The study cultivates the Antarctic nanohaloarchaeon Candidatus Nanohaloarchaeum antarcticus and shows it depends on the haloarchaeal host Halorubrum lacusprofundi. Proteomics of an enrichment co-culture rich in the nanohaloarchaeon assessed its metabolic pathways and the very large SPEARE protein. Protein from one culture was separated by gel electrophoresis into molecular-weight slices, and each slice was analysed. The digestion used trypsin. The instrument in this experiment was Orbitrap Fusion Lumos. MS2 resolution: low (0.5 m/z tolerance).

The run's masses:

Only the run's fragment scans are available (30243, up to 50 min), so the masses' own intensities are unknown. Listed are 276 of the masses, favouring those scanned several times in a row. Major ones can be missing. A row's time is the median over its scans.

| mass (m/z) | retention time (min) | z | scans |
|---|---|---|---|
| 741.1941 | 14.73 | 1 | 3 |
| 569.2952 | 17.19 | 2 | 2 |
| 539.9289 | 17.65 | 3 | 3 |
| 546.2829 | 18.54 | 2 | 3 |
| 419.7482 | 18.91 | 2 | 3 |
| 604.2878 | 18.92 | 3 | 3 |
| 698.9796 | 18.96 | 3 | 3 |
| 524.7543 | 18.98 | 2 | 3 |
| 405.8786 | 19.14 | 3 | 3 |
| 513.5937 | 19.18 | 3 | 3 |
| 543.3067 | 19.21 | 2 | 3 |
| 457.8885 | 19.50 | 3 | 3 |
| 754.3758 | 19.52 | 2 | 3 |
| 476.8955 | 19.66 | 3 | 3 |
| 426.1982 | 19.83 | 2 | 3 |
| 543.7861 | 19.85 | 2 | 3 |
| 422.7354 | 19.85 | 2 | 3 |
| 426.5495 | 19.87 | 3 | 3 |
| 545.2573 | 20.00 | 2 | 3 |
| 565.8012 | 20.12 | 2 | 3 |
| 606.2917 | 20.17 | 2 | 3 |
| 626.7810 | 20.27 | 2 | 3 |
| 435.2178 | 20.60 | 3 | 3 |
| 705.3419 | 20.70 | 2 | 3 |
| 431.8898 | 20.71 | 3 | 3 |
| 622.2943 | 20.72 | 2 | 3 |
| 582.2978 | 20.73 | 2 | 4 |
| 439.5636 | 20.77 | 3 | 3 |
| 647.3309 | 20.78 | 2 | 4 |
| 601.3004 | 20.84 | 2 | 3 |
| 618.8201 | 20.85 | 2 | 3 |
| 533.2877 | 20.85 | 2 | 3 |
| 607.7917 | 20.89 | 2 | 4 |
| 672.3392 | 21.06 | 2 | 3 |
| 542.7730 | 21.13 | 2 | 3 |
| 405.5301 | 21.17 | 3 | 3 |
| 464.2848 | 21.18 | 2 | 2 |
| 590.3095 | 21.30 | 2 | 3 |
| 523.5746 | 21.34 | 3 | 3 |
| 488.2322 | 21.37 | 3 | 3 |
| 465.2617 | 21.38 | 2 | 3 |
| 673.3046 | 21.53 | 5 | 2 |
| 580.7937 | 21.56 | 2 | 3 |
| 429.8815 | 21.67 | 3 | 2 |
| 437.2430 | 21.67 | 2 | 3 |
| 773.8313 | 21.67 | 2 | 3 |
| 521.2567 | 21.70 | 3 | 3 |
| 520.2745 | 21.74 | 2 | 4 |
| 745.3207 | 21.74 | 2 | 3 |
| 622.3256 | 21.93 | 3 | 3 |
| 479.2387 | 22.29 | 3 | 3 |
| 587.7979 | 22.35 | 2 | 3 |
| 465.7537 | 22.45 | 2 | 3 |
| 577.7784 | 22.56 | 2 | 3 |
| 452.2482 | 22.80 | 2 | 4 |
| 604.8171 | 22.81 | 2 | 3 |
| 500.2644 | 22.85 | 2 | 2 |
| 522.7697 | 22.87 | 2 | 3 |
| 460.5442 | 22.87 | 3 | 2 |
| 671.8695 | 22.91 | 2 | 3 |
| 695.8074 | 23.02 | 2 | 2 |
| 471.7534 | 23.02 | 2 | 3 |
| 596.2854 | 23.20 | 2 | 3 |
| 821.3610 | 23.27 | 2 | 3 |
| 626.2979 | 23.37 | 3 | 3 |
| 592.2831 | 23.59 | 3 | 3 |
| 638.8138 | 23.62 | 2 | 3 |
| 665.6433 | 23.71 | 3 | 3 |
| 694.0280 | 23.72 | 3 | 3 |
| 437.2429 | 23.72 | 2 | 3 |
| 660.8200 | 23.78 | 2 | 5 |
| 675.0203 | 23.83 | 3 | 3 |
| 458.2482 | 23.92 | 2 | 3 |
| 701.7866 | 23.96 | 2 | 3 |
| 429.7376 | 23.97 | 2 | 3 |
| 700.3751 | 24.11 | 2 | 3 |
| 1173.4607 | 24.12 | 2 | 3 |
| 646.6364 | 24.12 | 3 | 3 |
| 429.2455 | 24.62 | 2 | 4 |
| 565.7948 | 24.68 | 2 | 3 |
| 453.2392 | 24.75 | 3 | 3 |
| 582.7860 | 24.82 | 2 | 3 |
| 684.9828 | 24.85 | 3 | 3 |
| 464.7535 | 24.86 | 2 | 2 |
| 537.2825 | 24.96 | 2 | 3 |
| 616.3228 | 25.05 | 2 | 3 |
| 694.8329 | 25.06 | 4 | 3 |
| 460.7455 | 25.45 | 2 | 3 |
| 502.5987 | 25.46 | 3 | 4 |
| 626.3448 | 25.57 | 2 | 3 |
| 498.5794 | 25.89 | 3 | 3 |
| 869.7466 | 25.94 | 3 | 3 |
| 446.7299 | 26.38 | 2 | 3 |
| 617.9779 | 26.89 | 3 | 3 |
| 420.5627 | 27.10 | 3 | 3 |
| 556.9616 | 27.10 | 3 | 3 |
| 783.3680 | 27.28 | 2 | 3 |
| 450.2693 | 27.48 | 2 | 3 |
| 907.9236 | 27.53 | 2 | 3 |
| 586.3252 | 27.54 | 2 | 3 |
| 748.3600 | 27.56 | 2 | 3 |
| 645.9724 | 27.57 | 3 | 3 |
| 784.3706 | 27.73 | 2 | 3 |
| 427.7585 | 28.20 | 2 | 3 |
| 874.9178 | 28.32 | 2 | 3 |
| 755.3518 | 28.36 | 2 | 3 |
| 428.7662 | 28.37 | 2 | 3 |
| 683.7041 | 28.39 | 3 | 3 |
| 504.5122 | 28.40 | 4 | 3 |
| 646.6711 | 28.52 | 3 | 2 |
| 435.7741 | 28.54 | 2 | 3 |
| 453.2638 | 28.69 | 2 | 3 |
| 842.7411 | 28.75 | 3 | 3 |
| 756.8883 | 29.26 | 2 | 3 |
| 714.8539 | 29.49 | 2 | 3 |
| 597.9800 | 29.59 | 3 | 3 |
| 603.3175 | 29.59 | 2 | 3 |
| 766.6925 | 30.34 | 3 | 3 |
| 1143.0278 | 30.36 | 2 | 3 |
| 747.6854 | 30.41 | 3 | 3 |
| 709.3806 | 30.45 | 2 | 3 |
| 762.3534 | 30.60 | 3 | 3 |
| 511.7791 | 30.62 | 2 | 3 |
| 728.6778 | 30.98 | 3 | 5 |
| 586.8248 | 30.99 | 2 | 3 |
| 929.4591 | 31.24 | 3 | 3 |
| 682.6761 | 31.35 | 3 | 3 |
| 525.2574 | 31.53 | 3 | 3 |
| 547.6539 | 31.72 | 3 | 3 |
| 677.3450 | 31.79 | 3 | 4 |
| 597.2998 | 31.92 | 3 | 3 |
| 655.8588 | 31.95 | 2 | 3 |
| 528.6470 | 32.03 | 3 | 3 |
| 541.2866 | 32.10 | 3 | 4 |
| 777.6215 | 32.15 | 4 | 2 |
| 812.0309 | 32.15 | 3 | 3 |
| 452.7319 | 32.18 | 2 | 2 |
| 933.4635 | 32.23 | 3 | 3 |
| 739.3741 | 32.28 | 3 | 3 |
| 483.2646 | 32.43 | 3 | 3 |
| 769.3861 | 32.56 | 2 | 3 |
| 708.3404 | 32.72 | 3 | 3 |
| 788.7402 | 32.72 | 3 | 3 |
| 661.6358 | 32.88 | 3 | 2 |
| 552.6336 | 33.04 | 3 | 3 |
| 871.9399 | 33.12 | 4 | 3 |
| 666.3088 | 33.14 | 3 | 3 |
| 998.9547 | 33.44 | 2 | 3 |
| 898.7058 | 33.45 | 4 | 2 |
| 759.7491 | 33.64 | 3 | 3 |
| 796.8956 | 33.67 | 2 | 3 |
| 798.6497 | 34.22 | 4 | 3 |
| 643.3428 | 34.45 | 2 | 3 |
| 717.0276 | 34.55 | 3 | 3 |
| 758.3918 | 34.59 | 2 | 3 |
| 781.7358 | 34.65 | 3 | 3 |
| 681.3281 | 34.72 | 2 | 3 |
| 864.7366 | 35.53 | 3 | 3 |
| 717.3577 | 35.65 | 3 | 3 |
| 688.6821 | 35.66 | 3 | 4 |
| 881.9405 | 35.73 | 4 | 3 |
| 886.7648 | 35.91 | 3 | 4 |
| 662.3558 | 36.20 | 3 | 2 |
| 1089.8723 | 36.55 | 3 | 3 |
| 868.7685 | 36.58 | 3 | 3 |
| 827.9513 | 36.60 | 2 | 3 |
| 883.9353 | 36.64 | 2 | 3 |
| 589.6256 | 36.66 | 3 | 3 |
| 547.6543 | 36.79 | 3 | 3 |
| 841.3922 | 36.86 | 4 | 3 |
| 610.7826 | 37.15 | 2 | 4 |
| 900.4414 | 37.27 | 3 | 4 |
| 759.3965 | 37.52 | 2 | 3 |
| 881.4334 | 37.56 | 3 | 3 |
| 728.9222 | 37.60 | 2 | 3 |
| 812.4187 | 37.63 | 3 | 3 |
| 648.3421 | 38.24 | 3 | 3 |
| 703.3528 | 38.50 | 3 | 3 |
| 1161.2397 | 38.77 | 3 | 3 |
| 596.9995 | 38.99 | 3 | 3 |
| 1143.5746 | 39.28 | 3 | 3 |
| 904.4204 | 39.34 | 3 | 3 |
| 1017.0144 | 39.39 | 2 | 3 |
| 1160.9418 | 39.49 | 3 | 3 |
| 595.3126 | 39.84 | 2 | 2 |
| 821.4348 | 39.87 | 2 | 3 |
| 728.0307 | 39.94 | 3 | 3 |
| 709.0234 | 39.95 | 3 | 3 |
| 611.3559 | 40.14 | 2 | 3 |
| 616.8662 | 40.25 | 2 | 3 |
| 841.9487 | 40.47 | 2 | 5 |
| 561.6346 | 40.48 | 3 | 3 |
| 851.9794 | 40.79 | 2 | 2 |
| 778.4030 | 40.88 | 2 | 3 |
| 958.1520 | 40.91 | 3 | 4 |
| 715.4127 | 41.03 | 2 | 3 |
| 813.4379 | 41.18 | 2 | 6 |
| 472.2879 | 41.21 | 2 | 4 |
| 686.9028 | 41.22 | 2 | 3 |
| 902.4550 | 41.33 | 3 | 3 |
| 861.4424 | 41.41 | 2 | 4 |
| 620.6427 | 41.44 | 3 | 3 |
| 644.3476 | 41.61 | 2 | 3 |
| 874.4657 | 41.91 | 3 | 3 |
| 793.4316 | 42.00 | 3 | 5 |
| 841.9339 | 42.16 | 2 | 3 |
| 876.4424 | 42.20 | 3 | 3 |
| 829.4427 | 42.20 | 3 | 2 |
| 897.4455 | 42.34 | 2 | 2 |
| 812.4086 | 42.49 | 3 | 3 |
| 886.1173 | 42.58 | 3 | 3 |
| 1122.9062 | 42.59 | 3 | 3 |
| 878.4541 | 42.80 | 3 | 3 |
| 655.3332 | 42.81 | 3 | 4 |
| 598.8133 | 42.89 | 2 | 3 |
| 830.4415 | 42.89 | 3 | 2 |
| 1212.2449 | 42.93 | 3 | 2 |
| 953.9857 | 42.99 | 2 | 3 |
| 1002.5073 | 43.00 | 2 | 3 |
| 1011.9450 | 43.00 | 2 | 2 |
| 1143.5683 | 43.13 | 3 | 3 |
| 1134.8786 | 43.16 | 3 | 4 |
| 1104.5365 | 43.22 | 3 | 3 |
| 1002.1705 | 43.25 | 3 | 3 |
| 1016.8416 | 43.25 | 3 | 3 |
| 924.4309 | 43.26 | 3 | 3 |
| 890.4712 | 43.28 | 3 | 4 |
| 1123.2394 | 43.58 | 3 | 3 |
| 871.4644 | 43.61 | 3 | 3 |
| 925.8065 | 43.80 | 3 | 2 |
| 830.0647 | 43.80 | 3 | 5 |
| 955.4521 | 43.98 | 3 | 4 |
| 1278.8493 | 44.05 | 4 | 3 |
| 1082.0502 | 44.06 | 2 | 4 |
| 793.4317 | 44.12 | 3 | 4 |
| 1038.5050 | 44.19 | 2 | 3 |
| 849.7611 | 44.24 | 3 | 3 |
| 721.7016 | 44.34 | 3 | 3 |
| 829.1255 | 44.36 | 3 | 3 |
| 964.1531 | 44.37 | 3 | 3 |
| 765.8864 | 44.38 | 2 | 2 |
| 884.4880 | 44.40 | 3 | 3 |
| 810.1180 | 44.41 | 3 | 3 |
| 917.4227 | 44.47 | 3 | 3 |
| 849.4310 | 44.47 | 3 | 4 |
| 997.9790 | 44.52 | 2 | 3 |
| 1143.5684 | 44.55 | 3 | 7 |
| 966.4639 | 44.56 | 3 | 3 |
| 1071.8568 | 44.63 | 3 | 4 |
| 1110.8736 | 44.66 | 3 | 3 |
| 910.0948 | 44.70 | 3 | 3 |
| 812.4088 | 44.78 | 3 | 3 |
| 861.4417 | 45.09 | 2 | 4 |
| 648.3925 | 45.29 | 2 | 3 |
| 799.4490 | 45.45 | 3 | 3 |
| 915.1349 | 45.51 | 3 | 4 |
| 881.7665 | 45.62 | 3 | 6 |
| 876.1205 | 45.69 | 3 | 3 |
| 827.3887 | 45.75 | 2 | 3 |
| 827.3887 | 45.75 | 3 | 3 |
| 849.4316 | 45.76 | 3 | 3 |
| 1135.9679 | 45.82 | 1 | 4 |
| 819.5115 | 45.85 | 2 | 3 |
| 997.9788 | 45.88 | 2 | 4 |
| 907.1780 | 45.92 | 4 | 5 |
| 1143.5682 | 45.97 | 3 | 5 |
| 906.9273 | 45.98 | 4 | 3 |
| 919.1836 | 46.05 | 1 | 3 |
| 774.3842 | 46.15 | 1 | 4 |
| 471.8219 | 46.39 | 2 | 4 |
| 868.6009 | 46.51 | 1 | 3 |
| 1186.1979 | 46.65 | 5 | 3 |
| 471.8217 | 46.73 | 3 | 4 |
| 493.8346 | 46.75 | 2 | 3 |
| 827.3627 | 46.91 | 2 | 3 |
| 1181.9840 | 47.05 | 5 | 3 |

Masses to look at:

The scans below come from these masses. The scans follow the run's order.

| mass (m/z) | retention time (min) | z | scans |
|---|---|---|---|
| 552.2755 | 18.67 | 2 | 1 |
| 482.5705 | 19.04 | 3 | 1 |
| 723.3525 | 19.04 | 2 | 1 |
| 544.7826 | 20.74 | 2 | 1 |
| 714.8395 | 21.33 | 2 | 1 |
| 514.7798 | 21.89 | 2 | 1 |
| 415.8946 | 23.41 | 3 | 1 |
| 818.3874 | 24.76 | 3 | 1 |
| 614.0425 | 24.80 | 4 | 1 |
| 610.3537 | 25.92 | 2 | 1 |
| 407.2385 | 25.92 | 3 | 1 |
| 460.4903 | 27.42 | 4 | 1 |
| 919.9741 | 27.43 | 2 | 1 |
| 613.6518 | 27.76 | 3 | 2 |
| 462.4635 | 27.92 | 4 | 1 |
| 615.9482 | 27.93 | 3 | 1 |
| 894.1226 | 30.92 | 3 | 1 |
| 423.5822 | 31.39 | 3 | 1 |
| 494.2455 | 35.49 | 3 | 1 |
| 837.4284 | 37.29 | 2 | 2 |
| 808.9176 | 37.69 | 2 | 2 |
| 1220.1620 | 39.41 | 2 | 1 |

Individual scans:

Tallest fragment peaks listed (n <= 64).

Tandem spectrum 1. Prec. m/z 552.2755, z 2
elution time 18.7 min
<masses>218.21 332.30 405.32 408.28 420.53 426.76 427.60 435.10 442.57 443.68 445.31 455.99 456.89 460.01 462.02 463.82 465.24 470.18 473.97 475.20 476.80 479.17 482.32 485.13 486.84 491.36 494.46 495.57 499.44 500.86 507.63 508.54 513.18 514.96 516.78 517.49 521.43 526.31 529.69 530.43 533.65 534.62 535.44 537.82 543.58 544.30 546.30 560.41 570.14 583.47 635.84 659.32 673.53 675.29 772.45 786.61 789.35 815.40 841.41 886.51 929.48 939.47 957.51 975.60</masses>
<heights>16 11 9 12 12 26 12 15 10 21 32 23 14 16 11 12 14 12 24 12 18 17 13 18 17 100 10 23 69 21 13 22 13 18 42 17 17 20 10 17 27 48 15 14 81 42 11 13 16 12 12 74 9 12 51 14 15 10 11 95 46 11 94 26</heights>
Explained peaks: 218.21 y2, 332.30 y3, 445.31 y4, 516.78 y9 2+, 526.31 b5-H2O, 543.58 precursor-H2O 2+, 544.30 b5, 560.41 y5, 659.32 b6, 675.29 y6, 772.45 b7, 886.51 b8, 939.47 b9-H2O, 957.51 b9
Top candidate: ASNRDDLNAK (confidence 98%)

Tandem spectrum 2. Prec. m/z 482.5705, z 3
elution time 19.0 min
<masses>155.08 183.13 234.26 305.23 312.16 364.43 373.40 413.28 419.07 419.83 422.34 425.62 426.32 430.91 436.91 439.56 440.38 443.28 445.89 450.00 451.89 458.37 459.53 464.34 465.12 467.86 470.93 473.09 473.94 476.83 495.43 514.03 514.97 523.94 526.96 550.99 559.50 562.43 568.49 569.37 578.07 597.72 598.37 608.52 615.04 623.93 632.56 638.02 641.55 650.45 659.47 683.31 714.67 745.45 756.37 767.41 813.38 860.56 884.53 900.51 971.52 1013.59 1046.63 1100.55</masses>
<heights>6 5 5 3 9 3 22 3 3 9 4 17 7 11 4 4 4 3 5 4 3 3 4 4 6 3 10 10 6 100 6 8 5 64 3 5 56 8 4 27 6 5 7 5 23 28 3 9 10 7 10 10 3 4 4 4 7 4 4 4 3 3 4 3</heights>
Explained peaks: 183.13 b2-NH3, 234.26 y2, 305.23 y3, 312.16 b3-NH3, 373.40 y7 2+ or y11 3+, 430.91 y8 2+, 476.83 precursor-H2O 3+, 495.43 y9 2+, 523.94 y10 2+, 559.50 y11 2+, 562.43 b11-H2O 2+, 569.37 b6-NH3, 615.04 y12-H2O 2+, 623.93 y12 2+, 641.55 b13-H2O 2+, 659.47 y13 2+, 683.31 b7-H2O, 745.45 y7, 860.56 y8, 1046.63 y10
Top candidate: QAEAGEDNRVAASK (confidence 99%)

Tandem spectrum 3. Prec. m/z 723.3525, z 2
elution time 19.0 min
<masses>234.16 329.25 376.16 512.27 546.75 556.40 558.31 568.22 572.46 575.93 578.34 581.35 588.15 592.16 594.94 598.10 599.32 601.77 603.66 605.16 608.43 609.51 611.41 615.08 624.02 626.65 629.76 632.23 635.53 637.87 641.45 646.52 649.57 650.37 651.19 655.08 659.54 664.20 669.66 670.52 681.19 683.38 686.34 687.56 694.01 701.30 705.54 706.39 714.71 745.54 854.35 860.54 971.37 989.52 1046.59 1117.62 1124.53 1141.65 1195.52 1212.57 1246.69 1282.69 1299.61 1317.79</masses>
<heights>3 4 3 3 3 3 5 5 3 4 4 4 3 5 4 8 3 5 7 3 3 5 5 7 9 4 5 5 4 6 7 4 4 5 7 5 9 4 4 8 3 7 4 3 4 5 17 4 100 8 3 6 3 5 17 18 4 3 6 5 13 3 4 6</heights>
Same neutral mass as scan 2, at another charge and at about the same time. Shared peaks include that scan's y2, y7, y8, y10, y12 2+ and y13 2+.
Explained peaks: 234.16 y2, 329.25 b3, 376.16 y4, 558.31 a6, 568.22 b6-H2O, 624.02 y12 2+, 659.54 y13 2+, 683.38 b7-H2O, 701.30 b7, 714.71 precursor-H2O 2+, 745.54 y7, 860.54 y8, 989.52 y9, 1046.59 y10, 1117.62 y11, 1124.53 b11-NH3, 1141.65 b11, 1195.52 b12-NH3, 1212.57 b12, 1246.69 y12, 1282.69 b13-NH3, 1317.79 y13
Top candidate: QAEAGEDNRVAASK (confidence 99%)

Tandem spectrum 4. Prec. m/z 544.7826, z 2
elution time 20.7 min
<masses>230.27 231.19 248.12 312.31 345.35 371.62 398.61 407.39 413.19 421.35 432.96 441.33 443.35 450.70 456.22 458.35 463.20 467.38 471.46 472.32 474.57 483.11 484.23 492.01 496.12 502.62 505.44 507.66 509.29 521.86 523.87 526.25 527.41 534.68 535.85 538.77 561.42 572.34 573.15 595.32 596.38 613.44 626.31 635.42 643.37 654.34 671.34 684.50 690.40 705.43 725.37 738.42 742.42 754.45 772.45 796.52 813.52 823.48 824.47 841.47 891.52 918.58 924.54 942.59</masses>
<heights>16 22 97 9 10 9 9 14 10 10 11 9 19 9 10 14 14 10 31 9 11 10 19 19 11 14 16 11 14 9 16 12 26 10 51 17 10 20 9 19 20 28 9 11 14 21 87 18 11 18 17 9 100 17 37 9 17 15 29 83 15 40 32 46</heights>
Explained peaks: 248.12 y2, 413.19 b4, 467.38 b5-NH3, 484.23 b5, 535.85 precursor-H2O 2+, 595.32 b6-H2O, 596.38 b6-NH3, 613.44 b6, 725.37 b7-NH3, 742.42 b7, 823.48 b8-H2O, 824.47 b8-NH3, 841.47 b8, 918.58 y8, 924.54 b9-H2O, 942.59 b9
Top candidate: AVKNAEEVTQ (confidence 99%)

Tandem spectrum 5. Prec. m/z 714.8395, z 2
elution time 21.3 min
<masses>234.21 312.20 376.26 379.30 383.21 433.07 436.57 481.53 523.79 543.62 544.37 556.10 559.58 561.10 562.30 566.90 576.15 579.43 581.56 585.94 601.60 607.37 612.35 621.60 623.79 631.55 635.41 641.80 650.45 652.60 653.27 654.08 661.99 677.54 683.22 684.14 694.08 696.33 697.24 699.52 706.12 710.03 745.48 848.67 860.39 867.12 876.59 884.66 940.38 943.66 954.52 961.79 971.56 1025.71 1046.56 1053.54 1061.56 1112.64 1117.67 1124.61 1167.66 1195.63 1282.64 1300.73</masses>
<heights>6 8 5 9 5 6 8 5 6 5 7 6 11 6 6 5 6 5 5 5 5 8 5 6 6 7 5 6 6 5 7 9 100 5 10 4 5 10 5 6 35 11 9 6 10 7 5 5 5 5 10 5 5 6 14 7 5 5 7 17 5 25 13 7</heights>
Relative to scan 2, the neutral mass is about 17.03 Da lighter. Shared peaks include scan 2's y2, y7, y8, y10 and y11 2+.
Explained peaks: 234.21 y2, 312.20 b3, 376.26 y4, 383.21 b4, 559.58 y11 2+, 631.55 y6, 706.12 precursor-H2O 2+, 745.48 y7, 860.39 y8, 954.52 b9, 971.56 y9-H2O, 1046.56 y10, 1053.54 b10, 1117.67 y11, 1124.61 b11, 1167.66 a12, 1195.63 b12, 1282.64 b13, 1300.73 y13-NH3
Top candidate: [Gln->pyro-Glu]-QAEAGEDNRVAASK (confidence 99%)

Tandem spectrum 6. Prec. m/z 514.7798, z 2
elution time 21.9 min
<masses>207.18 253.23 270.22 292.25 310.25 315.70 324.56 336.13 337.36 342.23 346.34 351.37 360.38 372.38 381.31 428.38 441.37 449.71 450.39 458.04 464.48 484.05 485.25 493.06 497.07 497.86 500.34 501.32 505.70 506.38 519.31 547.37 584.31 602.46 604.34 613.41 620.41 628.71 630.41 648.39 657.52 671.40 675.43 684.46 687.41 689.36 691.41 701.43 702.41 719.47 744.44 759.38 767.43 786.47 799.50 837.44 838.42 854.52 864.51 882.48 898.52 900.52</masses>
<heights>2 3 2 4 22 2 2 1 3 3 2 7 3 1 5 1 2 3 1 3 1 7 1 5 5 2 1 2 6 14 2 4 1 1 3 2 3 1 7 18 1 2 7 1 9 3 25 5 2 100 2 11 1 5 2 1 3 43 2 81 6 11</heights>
Explained peaks: 253.23 b2-NH3, 292.25 y2-H2O, 310.25 y2 or b3-NH3, 381.31 y3, 547.37 b5, 620.41 a6, 630.41 b6-H2O, 648.39 b6, 691.41 a7, 701.43 b7-H2O, 719.47 b7, 759.38 y7, 854.52 a8, 864.51 b8-H2O, 882.48 b8, 898.52 y8-NH3
Top candidate: IRGGYTAYK (confidence 99%)

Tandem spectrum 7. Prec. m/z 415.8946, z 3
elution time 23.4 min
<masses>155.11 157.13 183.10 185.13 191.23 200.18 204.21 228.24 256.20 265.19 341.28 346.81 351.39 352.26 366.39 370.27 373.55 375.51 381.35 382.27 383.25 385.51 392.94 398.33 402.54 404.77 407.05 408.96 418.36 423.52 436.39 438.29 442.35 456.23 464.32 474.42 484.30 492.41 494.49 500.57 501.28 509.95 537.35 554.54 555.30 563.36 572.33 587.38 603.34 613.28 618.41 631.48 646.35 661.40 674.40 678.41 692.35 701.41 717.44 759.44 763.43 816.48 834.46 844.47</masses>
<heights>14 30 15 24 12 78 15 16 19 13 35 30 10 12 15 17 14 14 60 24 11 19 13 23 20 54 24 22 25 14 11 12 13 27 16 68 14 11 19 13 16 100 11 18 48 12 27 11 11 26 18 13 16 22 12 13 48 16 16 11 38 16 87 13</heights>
Explained peaks: 200.18 a2, 204.21 y2, 228.24 b2, 341.28 y3, 456.23 y4, 474.42 y9 2+, 509.95 y10 2+, 555.30 y5, 692.35 y6, 763.43 y7, 834.46 y8
Top candidate: NIAIAAHVDHGK (confidence 99%)

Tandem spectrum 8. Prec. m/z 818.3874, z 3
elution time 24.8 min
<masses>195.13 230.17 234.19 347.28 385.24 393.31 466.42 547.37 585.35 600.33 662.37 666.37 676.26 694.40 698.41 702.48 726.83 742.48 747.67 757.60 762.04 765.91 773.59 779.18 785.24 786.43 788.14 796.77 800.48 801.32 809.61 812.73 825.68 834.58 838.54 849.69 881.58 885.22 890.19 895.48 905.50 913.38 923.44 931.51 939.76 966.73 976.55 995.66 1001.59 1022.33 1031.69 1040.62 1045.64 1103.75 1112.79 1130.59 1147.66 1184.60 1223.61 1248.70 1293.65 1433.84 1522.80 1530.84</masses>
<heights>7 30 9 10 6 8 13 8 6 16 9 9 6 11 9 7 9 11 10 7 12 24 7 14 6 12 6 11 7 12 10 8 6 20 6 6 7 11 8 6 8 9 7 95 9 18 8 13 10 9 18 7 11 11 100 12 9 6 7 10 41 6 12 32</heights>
Explained peaks: 230.17 b2, 234.19 y2, 347.28 y3, 393.31 b3, 466.42 y9 2+, 547.37 y5, 662.37 y6, 742.48 y20 3+, 762.04 b13 2+, 765.91 y15 2+, 786.43 b6, 812.73 precursor-H2O 3+, 825.68 y16-H2O 2+, 834.58 y8 or y16 2+, 885.22 y17 2+, 895.48 a7, 905.50 b7-H2O, 923.44 b7, 931.51 y9, 966.73 y18 2+, 995.66 b18-H2O 2+, 1103.75 y20-H2O 2+, 1112.79 y20 2+, 1130.59 y11-NH3, 1147.66 y11, 1248.70 y12, 1433.84 y14, 1522.80 b13, 1530.84 y15
Top candidate: TQYEYTHPGKTTDPGDDTVISK (confidence 99%)

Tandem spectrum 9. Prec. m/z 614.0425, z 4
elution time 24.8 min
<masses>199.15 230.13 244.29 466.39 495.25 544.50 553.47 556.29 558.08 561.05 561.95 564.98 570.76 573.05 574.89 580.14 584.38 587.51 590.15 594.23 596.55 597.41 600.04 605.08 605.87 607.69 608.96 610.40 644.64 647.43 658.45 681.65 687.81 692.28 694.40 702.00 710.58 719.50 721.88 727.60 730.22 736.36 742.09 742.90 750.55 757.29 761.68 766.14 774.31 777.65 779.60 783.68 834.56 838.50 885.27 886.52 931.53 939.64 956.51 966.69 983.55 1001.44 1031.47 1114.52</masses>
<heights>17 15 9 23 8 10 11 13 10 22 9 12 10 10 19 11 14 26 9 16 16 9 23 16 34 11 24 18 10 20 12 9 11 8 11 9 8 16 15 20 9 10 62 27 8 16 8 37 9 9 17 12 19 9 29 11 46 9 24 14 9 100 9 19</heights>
Same neutral mass as scan 8, in a different charge state and at about the same time. Shared peaks include that scan's b2, y9, y9 2+, y15 2+, y17 2+, y18 2+ and y20 3+.
Explained peaks: 230.13 b2, 466.39 y9 2+, 742.09 y20 3+, 766.14 y15 2+, 834.56 y8 or y16 2+, 885.27 y17 2+, 931.53 y9, 966.69 y18 2+
Top candidate: TQYEYTHPGKTTDPGDDTVISK (confidence 90%)

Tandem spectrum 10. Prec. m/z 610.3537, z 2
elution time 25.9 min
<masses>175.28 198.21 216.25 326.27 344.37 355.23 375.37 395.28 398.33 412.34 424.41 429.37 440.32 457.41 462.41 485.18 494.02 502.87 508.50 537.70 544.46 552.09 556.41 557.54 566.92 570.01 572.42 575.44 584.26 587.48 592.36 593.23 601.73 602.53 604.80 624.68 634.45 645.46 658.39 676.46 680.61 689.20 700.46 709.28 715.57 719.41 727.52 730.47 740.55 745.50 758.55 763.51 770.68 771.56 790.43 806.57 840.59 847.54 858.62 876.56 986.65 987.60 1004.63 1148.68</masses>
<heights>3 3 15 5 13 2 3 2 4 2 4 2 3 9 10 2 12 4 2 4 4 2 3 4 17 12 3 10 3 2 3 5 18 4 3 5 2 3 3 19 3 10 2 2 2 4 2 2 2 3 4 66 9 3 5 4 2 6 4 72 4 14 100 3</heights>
Explained peaks: 175.28 y1, 198.21 b2-H2O, 216.25 b2, 326.27 b3-H2O, 344.37 b3, 375.37 y3, 429.37 a4, 440.32 b4-NH3, 457.41 b4, 462.41 y4, 494.02 y9-H2O 2+, 502.87 y9 2+, 544.46 b5, 566.92 y10 2+, 575.44 y5, 601.73 precursor-H2O 2+, 645.46 b6, 658.39 y6-H2O, 676.46 y6, 740.55 b7-H2O, 745.50 y7-H2O, 758.55 b7, 763.51 y7, 858.62 y8-H2O, 876.56 y8, 986.65 y9-H2O, 987.60 y9-NH3, 1004.63 y9
Top candidate: SKQLSTLSSIR (confidence 99%)

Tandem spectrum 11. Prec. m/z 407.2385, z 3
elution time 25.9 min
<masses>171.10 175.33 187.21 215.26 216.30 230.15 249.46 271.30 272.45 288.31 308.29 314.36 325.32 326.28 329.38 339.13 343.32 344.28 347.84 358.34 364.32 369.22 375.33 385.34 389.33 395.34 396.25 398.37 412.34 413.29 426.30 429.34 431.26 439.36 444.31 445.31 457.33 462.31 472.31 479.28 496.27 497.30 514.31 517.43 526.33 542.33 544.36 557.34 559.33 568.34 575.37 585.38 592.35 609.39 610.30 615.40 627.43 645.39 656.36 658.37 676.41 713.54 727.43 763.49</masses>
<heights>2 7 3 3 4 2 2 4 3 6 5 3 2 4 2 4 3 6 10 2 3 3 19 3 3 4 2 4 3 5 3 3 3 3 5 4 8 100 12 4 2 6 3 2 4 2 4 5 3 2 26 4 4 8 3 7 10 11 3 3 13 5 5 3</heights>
The same neutral mass as scan 10, at another charge and at about the same time. The peaks in common include scan 10's b4, b5, b6, y3, y4, y5, y6 and y7.
Explained peaks: 326.28 b3-H2O, 344.28 b3, 375.33 y3, 444.31 y4-H2O, 457.33 b4, 462.31 y4, 544.36 b5, 575.37 y5, 627.43 b6-H2O, 645.39 b6, 676.41 y6, 763.49 y7
Top candidate: SKQLSTLSSIR (confidence 99%)

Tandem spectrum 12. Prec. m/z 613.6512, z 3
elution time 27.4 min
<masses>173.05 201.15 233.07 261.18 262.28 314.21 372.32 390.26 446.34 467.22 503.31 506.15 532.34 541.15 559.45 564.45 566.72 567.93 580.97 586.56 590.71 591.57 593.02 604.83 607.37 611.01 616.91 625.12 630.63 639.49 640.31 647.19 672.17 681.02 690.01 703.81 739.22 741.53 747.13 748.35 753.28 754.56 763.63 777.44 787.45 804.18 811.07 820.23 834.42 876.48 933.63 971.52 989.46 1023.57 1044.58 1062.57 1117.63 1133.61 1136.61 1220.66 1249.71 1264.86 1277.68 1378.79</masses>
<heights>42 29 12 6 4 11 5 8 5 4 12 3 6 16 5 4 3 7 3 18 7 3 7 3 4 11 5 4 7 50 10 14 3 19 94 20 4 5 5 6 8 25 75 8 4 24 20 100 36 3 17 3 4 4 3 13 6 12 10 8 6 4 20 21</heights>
Explained peaks: 173.05 a2, 201.15 b2, 314.21 b3, 390.26 y3, 467.22 y8 2+, 503.31 y4, 611.01 y11 2+, 639.49 y12 2+, 681.02 y13-H2O 2+, 690.01 y13 2+, 754.56 y14-H2O 2+, 763.63 y14 2+, 811.07 y15-H2O 2+, 820.23 y15 2+, 834.42 y7, 933.63 y8, 1062.57 y9 or b11, 1133.61 y10, 1220.66 y11, 1277.68 y12, 1378.79 y13
Top candidate: TVLFTGSAEVGHHIQDK (confidence 99%)

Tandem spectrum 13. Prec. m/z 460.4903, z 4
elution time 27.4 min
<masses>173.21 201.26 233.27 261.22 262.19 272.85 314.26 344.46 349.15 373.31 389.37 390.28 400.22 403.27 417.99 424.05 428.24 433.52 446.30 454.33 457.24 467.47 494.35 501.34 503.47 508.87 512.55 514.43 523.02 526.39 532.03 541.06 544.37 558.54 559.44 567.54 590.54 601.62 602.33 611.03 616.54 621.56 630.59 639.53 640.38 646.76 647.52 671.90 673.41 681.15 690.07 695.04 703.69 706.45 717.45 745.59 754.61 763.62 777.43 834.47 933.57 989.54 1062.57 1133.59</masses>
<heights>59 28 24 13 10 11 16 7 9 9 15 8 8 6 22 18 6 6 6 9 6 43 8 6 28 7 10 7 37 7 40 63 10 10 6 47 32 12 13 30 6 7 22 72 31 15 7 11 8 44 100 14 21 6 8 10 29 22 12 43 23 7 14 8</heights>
Same neutral mass as scan 12, in a different charge state and at about the same time. The peaks in common include that scan's y7, y8, y8 2+, y10, y11 2+, y12 2+, y13 2+ and y14 2+.
Explained peaks: 173.21 a2, 201.26 b2, 262.19 y2, 314.26 b3, 389.37 b8 2+ or y6 2+, 417.99 y7 2+, 467.47 y8 2+, 494.35 b10-H2O 2+, 503.47 b10 2+ or y4, 523.02 b11-H2O 2+ or y9-H2O 2+, 532.03 b11 2+ or y9 2+, 544.37 b5-H2O, 558.54 y10-H2O 2+, 567.54 y10 2+, 611.03 y11 2+, 630.59 y12-H2O 2+, 639.53 y12 2+, 640.38 y5, 690.07 y13 2+, 706.45 b7, 754.61 y14-H2O 2+, 763.62 y14 2+, 777.43 y6 or b8, 834.47 y7, 933.57 y8, 1062.57 y9 or b11, 1133.59 y10
Top candidate: TVLFTGSAEVGHHIQDK (confidence 99%)

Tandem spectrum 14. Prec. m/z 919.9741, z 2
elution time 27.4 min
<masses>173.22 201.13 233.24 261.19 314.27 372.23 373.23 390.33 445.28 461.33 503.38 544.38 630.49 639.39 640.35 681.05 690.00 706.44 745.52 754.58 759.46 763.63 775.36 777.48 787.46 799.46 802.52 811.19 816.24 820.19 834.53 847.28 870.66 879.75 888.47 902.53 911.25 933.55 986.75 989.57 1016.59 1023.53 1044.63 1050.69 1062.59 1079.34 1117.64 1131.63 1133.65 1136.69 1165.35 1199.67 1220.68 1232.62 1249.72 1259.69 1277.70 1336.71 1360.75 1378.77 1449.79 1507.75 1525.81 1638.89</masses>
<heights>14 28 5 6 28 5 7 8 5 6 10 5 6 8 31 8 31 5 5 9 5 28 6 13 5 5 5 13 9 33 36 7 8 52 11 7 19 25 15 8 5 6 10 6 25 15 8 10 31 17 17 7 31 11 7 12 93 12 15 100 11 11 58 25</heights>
The same neutral mass as scan 13, in a different charge state and at about the same time. Recurring here: scan 13's b7, y5, y7, y8, y10, y12 2+, y13 2+ and y14 2+.
Explained peaks: 173.22 a2, 201.13 b2, 314.27 b3, 372.23 y3-H2O, 373.23 y3-NH3, 390.33 y3, 461.33 b4, 503.38 y4, 544.38 b5-H2O, 630.49 y12-H2O 2+, 639.39 y12 2+, 640.35 y5, 681.05 y13-H2O 2+, 690.00 y13 2+, 706.44 b7, 754.58 y14-H2O 2+, 763.63 y14 2+, 777.48 y6 or b8, 811.19 y15-H2O 2+, 820.19 y15 2+, 834.53 y7, 888.47 b9-H2O, 911.25 precursor-H2O 2+, 933.55 y8, 1044.63 b11-H2O or y9-H2O, 1062.59 y9 or b11, 1133.65 y10, 1199.67 b12, 1220.68 y11, 1259.69 y12-H2O, 1277.70 y12, 1336.71 b13, 1360.75 y13-H2O, 1378.77 y13, 1449.79 b14, 1507.75 y14-H2O, 1525.81 y14, 1638.89 y15
Top candidate: TVLFTGSAEVGHHIQDK (confidence 99%)

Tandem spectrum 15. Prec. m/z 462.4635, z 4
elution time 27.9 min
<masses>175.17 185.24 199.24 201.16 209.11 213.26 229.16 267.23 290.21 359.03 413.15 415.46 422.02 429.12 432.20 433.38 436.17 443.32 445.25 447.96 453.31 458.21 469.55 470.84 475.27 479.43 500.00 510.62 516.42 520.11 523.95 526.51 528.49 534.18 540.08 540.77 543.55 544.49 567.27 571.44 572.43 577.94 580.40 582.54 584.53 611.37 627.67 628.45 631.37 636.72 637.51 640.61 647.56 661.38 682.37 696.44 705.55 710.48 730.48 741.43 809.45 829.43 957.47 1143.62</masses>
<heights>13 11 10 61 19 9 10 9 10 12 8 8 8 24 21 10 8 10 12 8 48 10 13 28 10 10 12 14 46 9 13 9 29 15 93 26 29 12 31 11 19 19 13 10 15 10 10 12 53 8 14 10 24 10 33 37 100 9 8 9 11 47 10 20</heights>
Explained peaks: 175.17 y1, 201.16 a2, 229.16 b2, 290.21 y2, 415.46 y6 2+, 445.25 b7 2+, 453.31 y3, 479.43 y7 2+, 516.42 y11 3+, 540.08 y12 3+, 567.27 y4, 572.43 y8 2+, 577.94 y13 3+, 631.37 b10-H2O 2+, 636.72 y9 2+, 640.61 b10 2+, 682.37 y5, 696.44 y10-H2O 2+, 705.55 y10 2+, 809.45 y12 2+, 829.43 y6, 957.47 y7, 1143.62 y8
Top candidate: DLAHHEWKFDNYDR picked at isotope +1 (confidence 99%)

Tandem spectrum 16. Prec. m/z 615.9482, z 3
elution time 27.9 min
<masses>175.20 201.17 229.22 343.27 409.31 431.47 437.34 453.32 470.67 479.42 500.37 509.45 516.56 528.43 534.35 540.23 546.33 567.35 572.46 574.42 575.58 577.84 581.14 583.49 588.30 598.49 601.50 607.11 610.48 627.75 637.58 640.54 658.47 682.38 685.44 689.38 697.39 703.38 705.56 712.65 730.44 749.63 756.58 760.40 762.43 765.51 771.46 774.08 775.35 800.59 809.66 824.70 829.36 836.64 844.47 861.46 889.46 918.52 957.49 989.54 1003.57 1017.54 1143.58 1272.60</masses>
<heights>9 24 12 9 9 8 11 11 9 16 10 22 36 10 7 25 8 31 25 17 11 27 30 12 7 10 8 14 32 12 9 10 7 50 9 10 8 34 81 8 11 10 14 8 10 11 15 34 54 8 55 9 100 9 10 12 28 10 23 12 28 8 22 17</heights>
Explained peaks: 175.20 y1, 201.17 a2, 229.22 b2, 409.31 a4, 437.34 b4, 453.32 y3, 479.42 y7 2+, 500.37 b8-H2O 2+, 509.45 b8 2+, 516.56 y11 3+, 540.23 y12 3+, 546.33 a5, 567.35 y4, 572.46 y8 2+, 577.84 y13 3+, 640.54 b10 2+, 682.38 y5, 685.44 b6-H2O, 697.39 b11 2+, 703.38 b6, 705.56 y10 2+, 774.08 y11 2+, 800.59 y12-H2O 2+, 809.66 y12 2+, 829.36 y6, 836.64 b13 2+, 889.46 b7, 957.49 y7, 1017.54 b8, 1143.58 y8, 1272.60 y9
Top candidate: DLAHHEWKFDNYDR (confidence 99%)

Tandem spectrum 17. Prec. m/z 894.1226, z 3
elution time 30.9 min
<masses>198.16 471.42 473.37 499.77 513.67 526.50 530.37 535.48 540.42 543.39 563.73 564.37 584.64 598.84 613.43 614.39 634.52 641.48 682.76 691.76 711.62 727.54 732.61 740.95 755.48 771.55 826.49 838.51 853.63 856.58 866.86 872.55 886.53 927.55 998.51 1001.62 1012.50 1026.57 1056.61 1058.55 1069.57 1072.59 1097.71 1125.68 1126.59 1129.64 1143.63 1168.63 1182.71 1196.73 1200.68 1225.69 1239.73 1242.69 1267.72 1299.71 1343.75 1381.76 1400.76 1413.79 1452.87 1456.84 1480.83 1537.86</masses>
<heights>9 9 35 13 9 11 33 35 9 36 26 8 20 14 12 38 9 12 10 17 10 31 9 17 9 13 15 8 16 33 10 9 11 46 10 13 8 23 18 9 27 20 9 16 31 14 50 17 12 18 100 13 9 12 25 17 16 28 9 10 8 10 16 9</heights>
Explained peaks: 543.39 y5, 598.84 b12 2+, 614.39 y6, 634.52 b13 2+, 641.48 y13-H2O 2+, 691.76 b14 2+, 727.54 y7, 740.95 b15 2+, 838.51 y8-H2O, 856.58 y8, 927.55 y9, 1026.57 b10, 1056.61 y10, 1069.57 b22 2+, 1125.68 b11, 1126.59 y11-NH3, 1143.63 y11, 1182.71 y12-H2O, 1196.73 b12, 1200.68 y12, 1267.72 b13, 1299.71 y13, 1381.76 b14, 1413.79 y14, 1480.83 b15, 1537.86 b16
Top candidate: VSTADGRPIEVAANVGSEAEIAPAAER (confidence 99%)

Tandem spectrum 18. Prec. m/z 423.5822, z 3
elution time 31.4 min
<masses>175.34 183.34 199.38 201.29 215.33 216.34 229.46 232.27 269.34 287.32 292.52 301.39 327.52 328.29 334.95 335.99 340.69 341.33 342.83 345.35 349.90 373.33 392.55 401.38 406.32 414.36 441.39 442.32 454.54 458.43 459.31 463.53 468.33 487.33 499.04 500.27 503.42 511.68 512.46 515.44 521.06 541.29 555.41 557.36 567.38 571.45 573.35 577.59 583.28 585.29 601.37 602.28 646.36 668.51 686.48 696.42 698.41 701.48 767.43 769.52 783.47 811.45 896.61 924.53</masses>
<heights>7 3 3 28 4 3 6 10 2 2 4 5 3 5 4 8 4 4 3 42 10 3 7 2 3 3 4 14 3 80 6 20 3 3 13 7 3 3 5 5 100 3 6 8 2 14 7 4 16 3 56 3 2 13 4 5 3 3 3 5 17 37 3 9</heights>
Explained peaks: nothing assigned
Top candidate: no reliable match

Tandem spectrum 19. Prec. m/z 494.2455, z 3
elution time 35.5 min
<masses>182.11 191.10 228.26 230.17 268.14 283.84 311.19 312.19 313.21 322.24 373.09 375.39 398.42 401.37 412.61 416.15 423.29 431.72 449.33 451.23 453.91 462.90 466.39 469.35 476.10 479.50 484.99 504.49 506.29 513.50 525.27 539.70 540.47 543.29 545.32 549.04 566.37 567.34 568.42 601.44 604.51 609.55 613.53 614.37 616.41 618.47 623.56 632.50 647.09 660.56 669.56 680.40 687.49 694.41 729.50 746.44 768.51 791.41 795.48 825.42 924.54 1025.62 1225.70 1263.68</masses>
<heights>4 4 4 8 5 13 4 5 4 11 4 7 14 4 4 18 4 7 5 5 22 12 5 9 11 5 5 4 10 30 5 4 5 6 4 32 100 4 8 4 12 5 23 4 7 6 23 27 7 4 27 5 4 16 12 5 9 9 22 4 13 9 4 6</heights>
Explained peaks: nothing assigned
Top candidate: none found

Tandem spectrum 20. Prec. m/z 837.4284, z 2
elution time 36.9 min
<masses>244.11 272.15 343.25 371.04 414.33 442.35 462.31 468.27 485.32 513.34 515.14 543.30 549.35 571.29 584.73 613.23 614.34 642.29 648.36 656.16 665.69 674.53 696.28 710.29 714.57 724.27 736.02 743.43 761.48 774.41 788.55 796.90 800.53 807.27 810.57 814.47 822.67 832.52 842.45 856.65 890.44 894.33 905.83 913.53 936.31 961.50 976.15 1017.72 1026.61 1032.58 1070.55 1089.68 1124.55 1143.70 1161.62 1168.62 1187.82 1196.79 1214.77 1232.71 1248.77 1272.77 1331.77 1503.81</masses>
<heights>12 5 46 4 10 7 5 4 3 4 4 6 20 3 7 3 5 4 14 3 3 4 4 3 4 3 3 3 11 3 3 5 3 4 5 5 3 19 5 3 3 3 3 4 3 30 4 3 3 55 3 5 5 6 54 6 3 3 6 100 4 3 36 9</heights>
Explained peaks: 343.25 b3, 414.33 a4, 442.35 b4, 462.31 y3, 485.32 a5, 513.34 b5, 549.35 y4, 614.34 a6, 642.29 b6, 648.36 y5, 743.43 y6-H2O, 761.48 y6, 832.52 y7, 842.45 b8, 913.53 b9, 961.50 y8, 1026.61 b10, 1032.58 y9, 1143.70 y10-H2O, 1161.62 y10, 1214.77 y11-H2O, 1232.71 y11, 1331.77 y12
Top candidate: [Carbamidomethyl]-VADVAEAEALVSWTR (confidence 40%); VAD[Carbamidomethyl]VAEAEALVSWTR (confidence 35%); something unlisted (confidence 25%)

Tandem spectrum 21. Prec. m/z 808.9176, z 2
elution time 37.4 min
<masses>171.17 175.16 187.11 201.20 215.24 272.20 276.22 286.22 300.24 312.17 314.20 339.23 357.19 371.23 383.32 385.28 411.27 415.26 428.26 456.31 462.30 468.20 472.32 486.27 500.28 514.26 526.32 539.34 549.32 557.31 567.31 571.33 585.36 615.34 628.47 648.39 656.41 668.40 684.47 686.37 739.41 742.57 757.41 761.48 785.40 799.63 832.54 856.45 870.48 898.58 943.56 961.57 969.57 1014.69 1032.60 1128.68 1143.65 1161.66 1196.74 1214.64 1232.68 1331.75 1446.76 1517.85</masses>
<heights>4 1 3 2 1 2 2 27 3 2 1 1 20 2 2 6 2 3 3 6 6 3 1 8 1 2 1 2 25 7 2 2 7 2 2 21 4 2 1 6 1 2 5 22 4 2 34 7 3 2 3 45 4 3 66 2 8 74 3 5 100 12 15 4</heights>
Explained peaks: 171.17 b2, 175.16 y1, 276.22 y2, 286.22 b3, 357.19 a4, 385.28 b4, 428.26 a5, 456.31 b5, 462.30 y3, 549.32 y4, 557.31 a6, 567.31 b6-H2O, 585.36 b6, 648.39 y5, 656.41 b7, 757.41 a8, 761.48 y6, 785.40 b8, 832.54 y7, 856.45 b9, 943.56 y8-H2O, 961.57 y8, 969.57 b10, 1014.69 y9-H2O, 1032.60 y9, 1143.65 y10-H2O, 1161.66 y10, 1214.64 y11-H2O, 1232.68 y11, 1331.75 y12, 1446.76 y13, 1517.85 y14
Top candidate: VADVAEAEALVSWTR (confidence 99%)

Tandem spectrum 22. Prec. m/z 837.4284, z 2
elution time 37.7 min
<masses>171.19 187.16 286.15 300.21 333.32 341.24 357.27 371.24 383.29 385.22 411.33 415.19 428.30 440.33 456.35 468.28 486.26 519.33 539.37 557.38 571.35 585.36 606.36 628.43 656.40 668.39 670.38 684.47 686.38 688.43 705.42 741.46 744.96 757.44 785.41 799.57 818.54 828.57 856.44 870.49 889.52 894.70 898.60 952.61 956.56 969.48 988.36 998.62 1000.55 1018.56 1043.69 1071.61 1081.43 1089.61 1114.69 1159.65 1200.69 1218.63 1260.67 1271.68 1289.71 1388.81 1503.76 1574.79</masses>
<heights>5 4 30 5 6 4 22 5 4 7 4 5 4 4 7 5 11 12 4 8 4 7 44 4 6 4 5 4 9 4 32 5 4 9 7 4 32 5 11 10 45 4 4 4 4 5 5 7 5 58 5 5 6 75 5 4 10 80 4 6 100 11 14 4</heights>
Explained peaks: nothing assigned
Top candidate: unassigned

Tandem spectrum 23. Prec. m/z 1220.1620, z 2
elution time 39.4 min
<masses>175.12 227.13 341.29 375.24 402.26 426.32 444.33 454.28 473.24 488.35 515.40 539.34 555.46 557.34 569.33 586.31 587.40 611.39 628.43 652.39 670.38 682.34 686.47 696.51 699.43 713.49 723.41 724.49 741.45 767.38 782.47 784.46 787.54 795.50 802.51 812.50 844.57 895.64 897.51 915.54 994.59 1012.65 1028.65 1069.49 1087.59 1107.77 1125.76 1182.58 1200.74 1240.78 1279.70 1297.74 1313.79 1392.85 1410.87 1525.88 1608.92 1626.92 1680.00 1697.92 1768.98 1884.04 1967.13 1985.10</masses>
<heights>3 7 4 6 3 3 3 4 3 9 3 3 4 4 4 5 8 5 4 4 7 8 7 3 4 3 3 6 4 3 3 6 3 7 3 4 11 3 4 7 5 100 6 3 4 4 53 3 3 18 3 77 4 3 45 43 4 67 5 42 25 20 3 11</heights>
Explained peaks: 175.12 y1, 227.13 b2, 375.24 y3, 426.32 a4, 454.28 b4, 488.35 y4, 555.46 b5, 569.33 y5-H2O, 587.40 y5, 652.39 b6-H2O, 670.38 b6, 686.47 y6, 713.49 a7, 723.41 b7-H2O, 724.49 b7-NH3, 741.45 b7, 784.46 a8, 787.54 y7, 795.50 b8-NH3, 812.50 b8, 844.57 y8, 895.64 b9-H2O, 897.51 y9-H2O, 915.54 y9, 994.59 y10-H2O, 1012.65 y10, 1028.65 b10, 1107.77 y11-H2O, 1125.76 y11, 1240.78 y12, 1279.70 y13-H2O, 1297.74 y13, 1313.79 b13, 1392.85 y14-H2O, 1410.87 y14, 1525.88 y15, 1608.92 y16-H2O, 1626.92 y16, 1680.00 y17-H2O, 1697.92 y17, 1768.98 y18, 1884.04 y19, 1967.13 y20-H2O, 1985.10 y20
Top candidate: ILLNTDAATDLGDLPAGTVVLAER picked at isotope +1 (confidence 99%)

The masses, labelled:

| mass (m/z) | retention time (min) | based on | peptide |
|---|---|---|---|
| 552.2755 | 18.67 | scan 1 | ASNRDDLNAK |
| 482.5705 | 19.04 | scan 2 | QAEAGEDNRVAASK |
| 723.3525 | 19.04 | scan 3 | QAEAGEDNRVAASK |
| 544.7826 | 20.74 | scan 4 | AVKNAEEVTQ |
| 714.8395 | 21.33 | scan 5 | [Gln->pyro-Glu]-QAEAGEDNRVAASK |
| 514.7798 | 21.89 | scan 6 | IRGGYTAYK |
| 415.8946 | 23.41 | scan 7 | NIAIAAHVDHGK |
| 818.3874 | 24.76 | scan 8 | TQYEYTHPGKTTDPGDDTVISK |
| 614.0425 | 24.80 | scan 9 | TQYEYTHPGKTTDPGDDTVISK |
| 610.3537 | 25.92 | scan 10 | SKQLSTLSSIR |
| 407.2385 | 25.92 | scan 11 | SKQLSTLSSIR |
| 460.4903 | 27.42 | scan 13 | TVLFTGSAEVGHHIQDK |
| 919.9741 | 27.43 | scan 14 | TVLFTGSAEVGHHIQDK |
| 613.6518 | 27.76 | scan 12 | TVLFTGSAEVGHHIQDK |
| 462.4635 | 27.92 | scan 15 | DLAHHEWKFDNYDR picked at isotope +1 |
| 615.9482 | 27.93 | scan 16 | DLAHHEWKFDNYDR |
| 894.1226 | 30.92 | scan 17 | VSTADGRPIEVAANVGSEAEIAPAAER |
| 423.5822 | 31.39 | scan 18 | unlabelled |
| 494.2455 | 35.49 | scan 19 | unlabelled |
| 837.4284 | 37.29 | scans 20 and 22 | [Carbamidomethyl]-VADVAEAEALVSWTR (only a guess) |
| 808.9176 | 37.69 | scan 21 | VADVAEAEALVSWTR |
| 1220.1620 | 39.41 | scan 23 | ILLNTDAATDLGDLPAGTVVLAER picked at isotope +1 |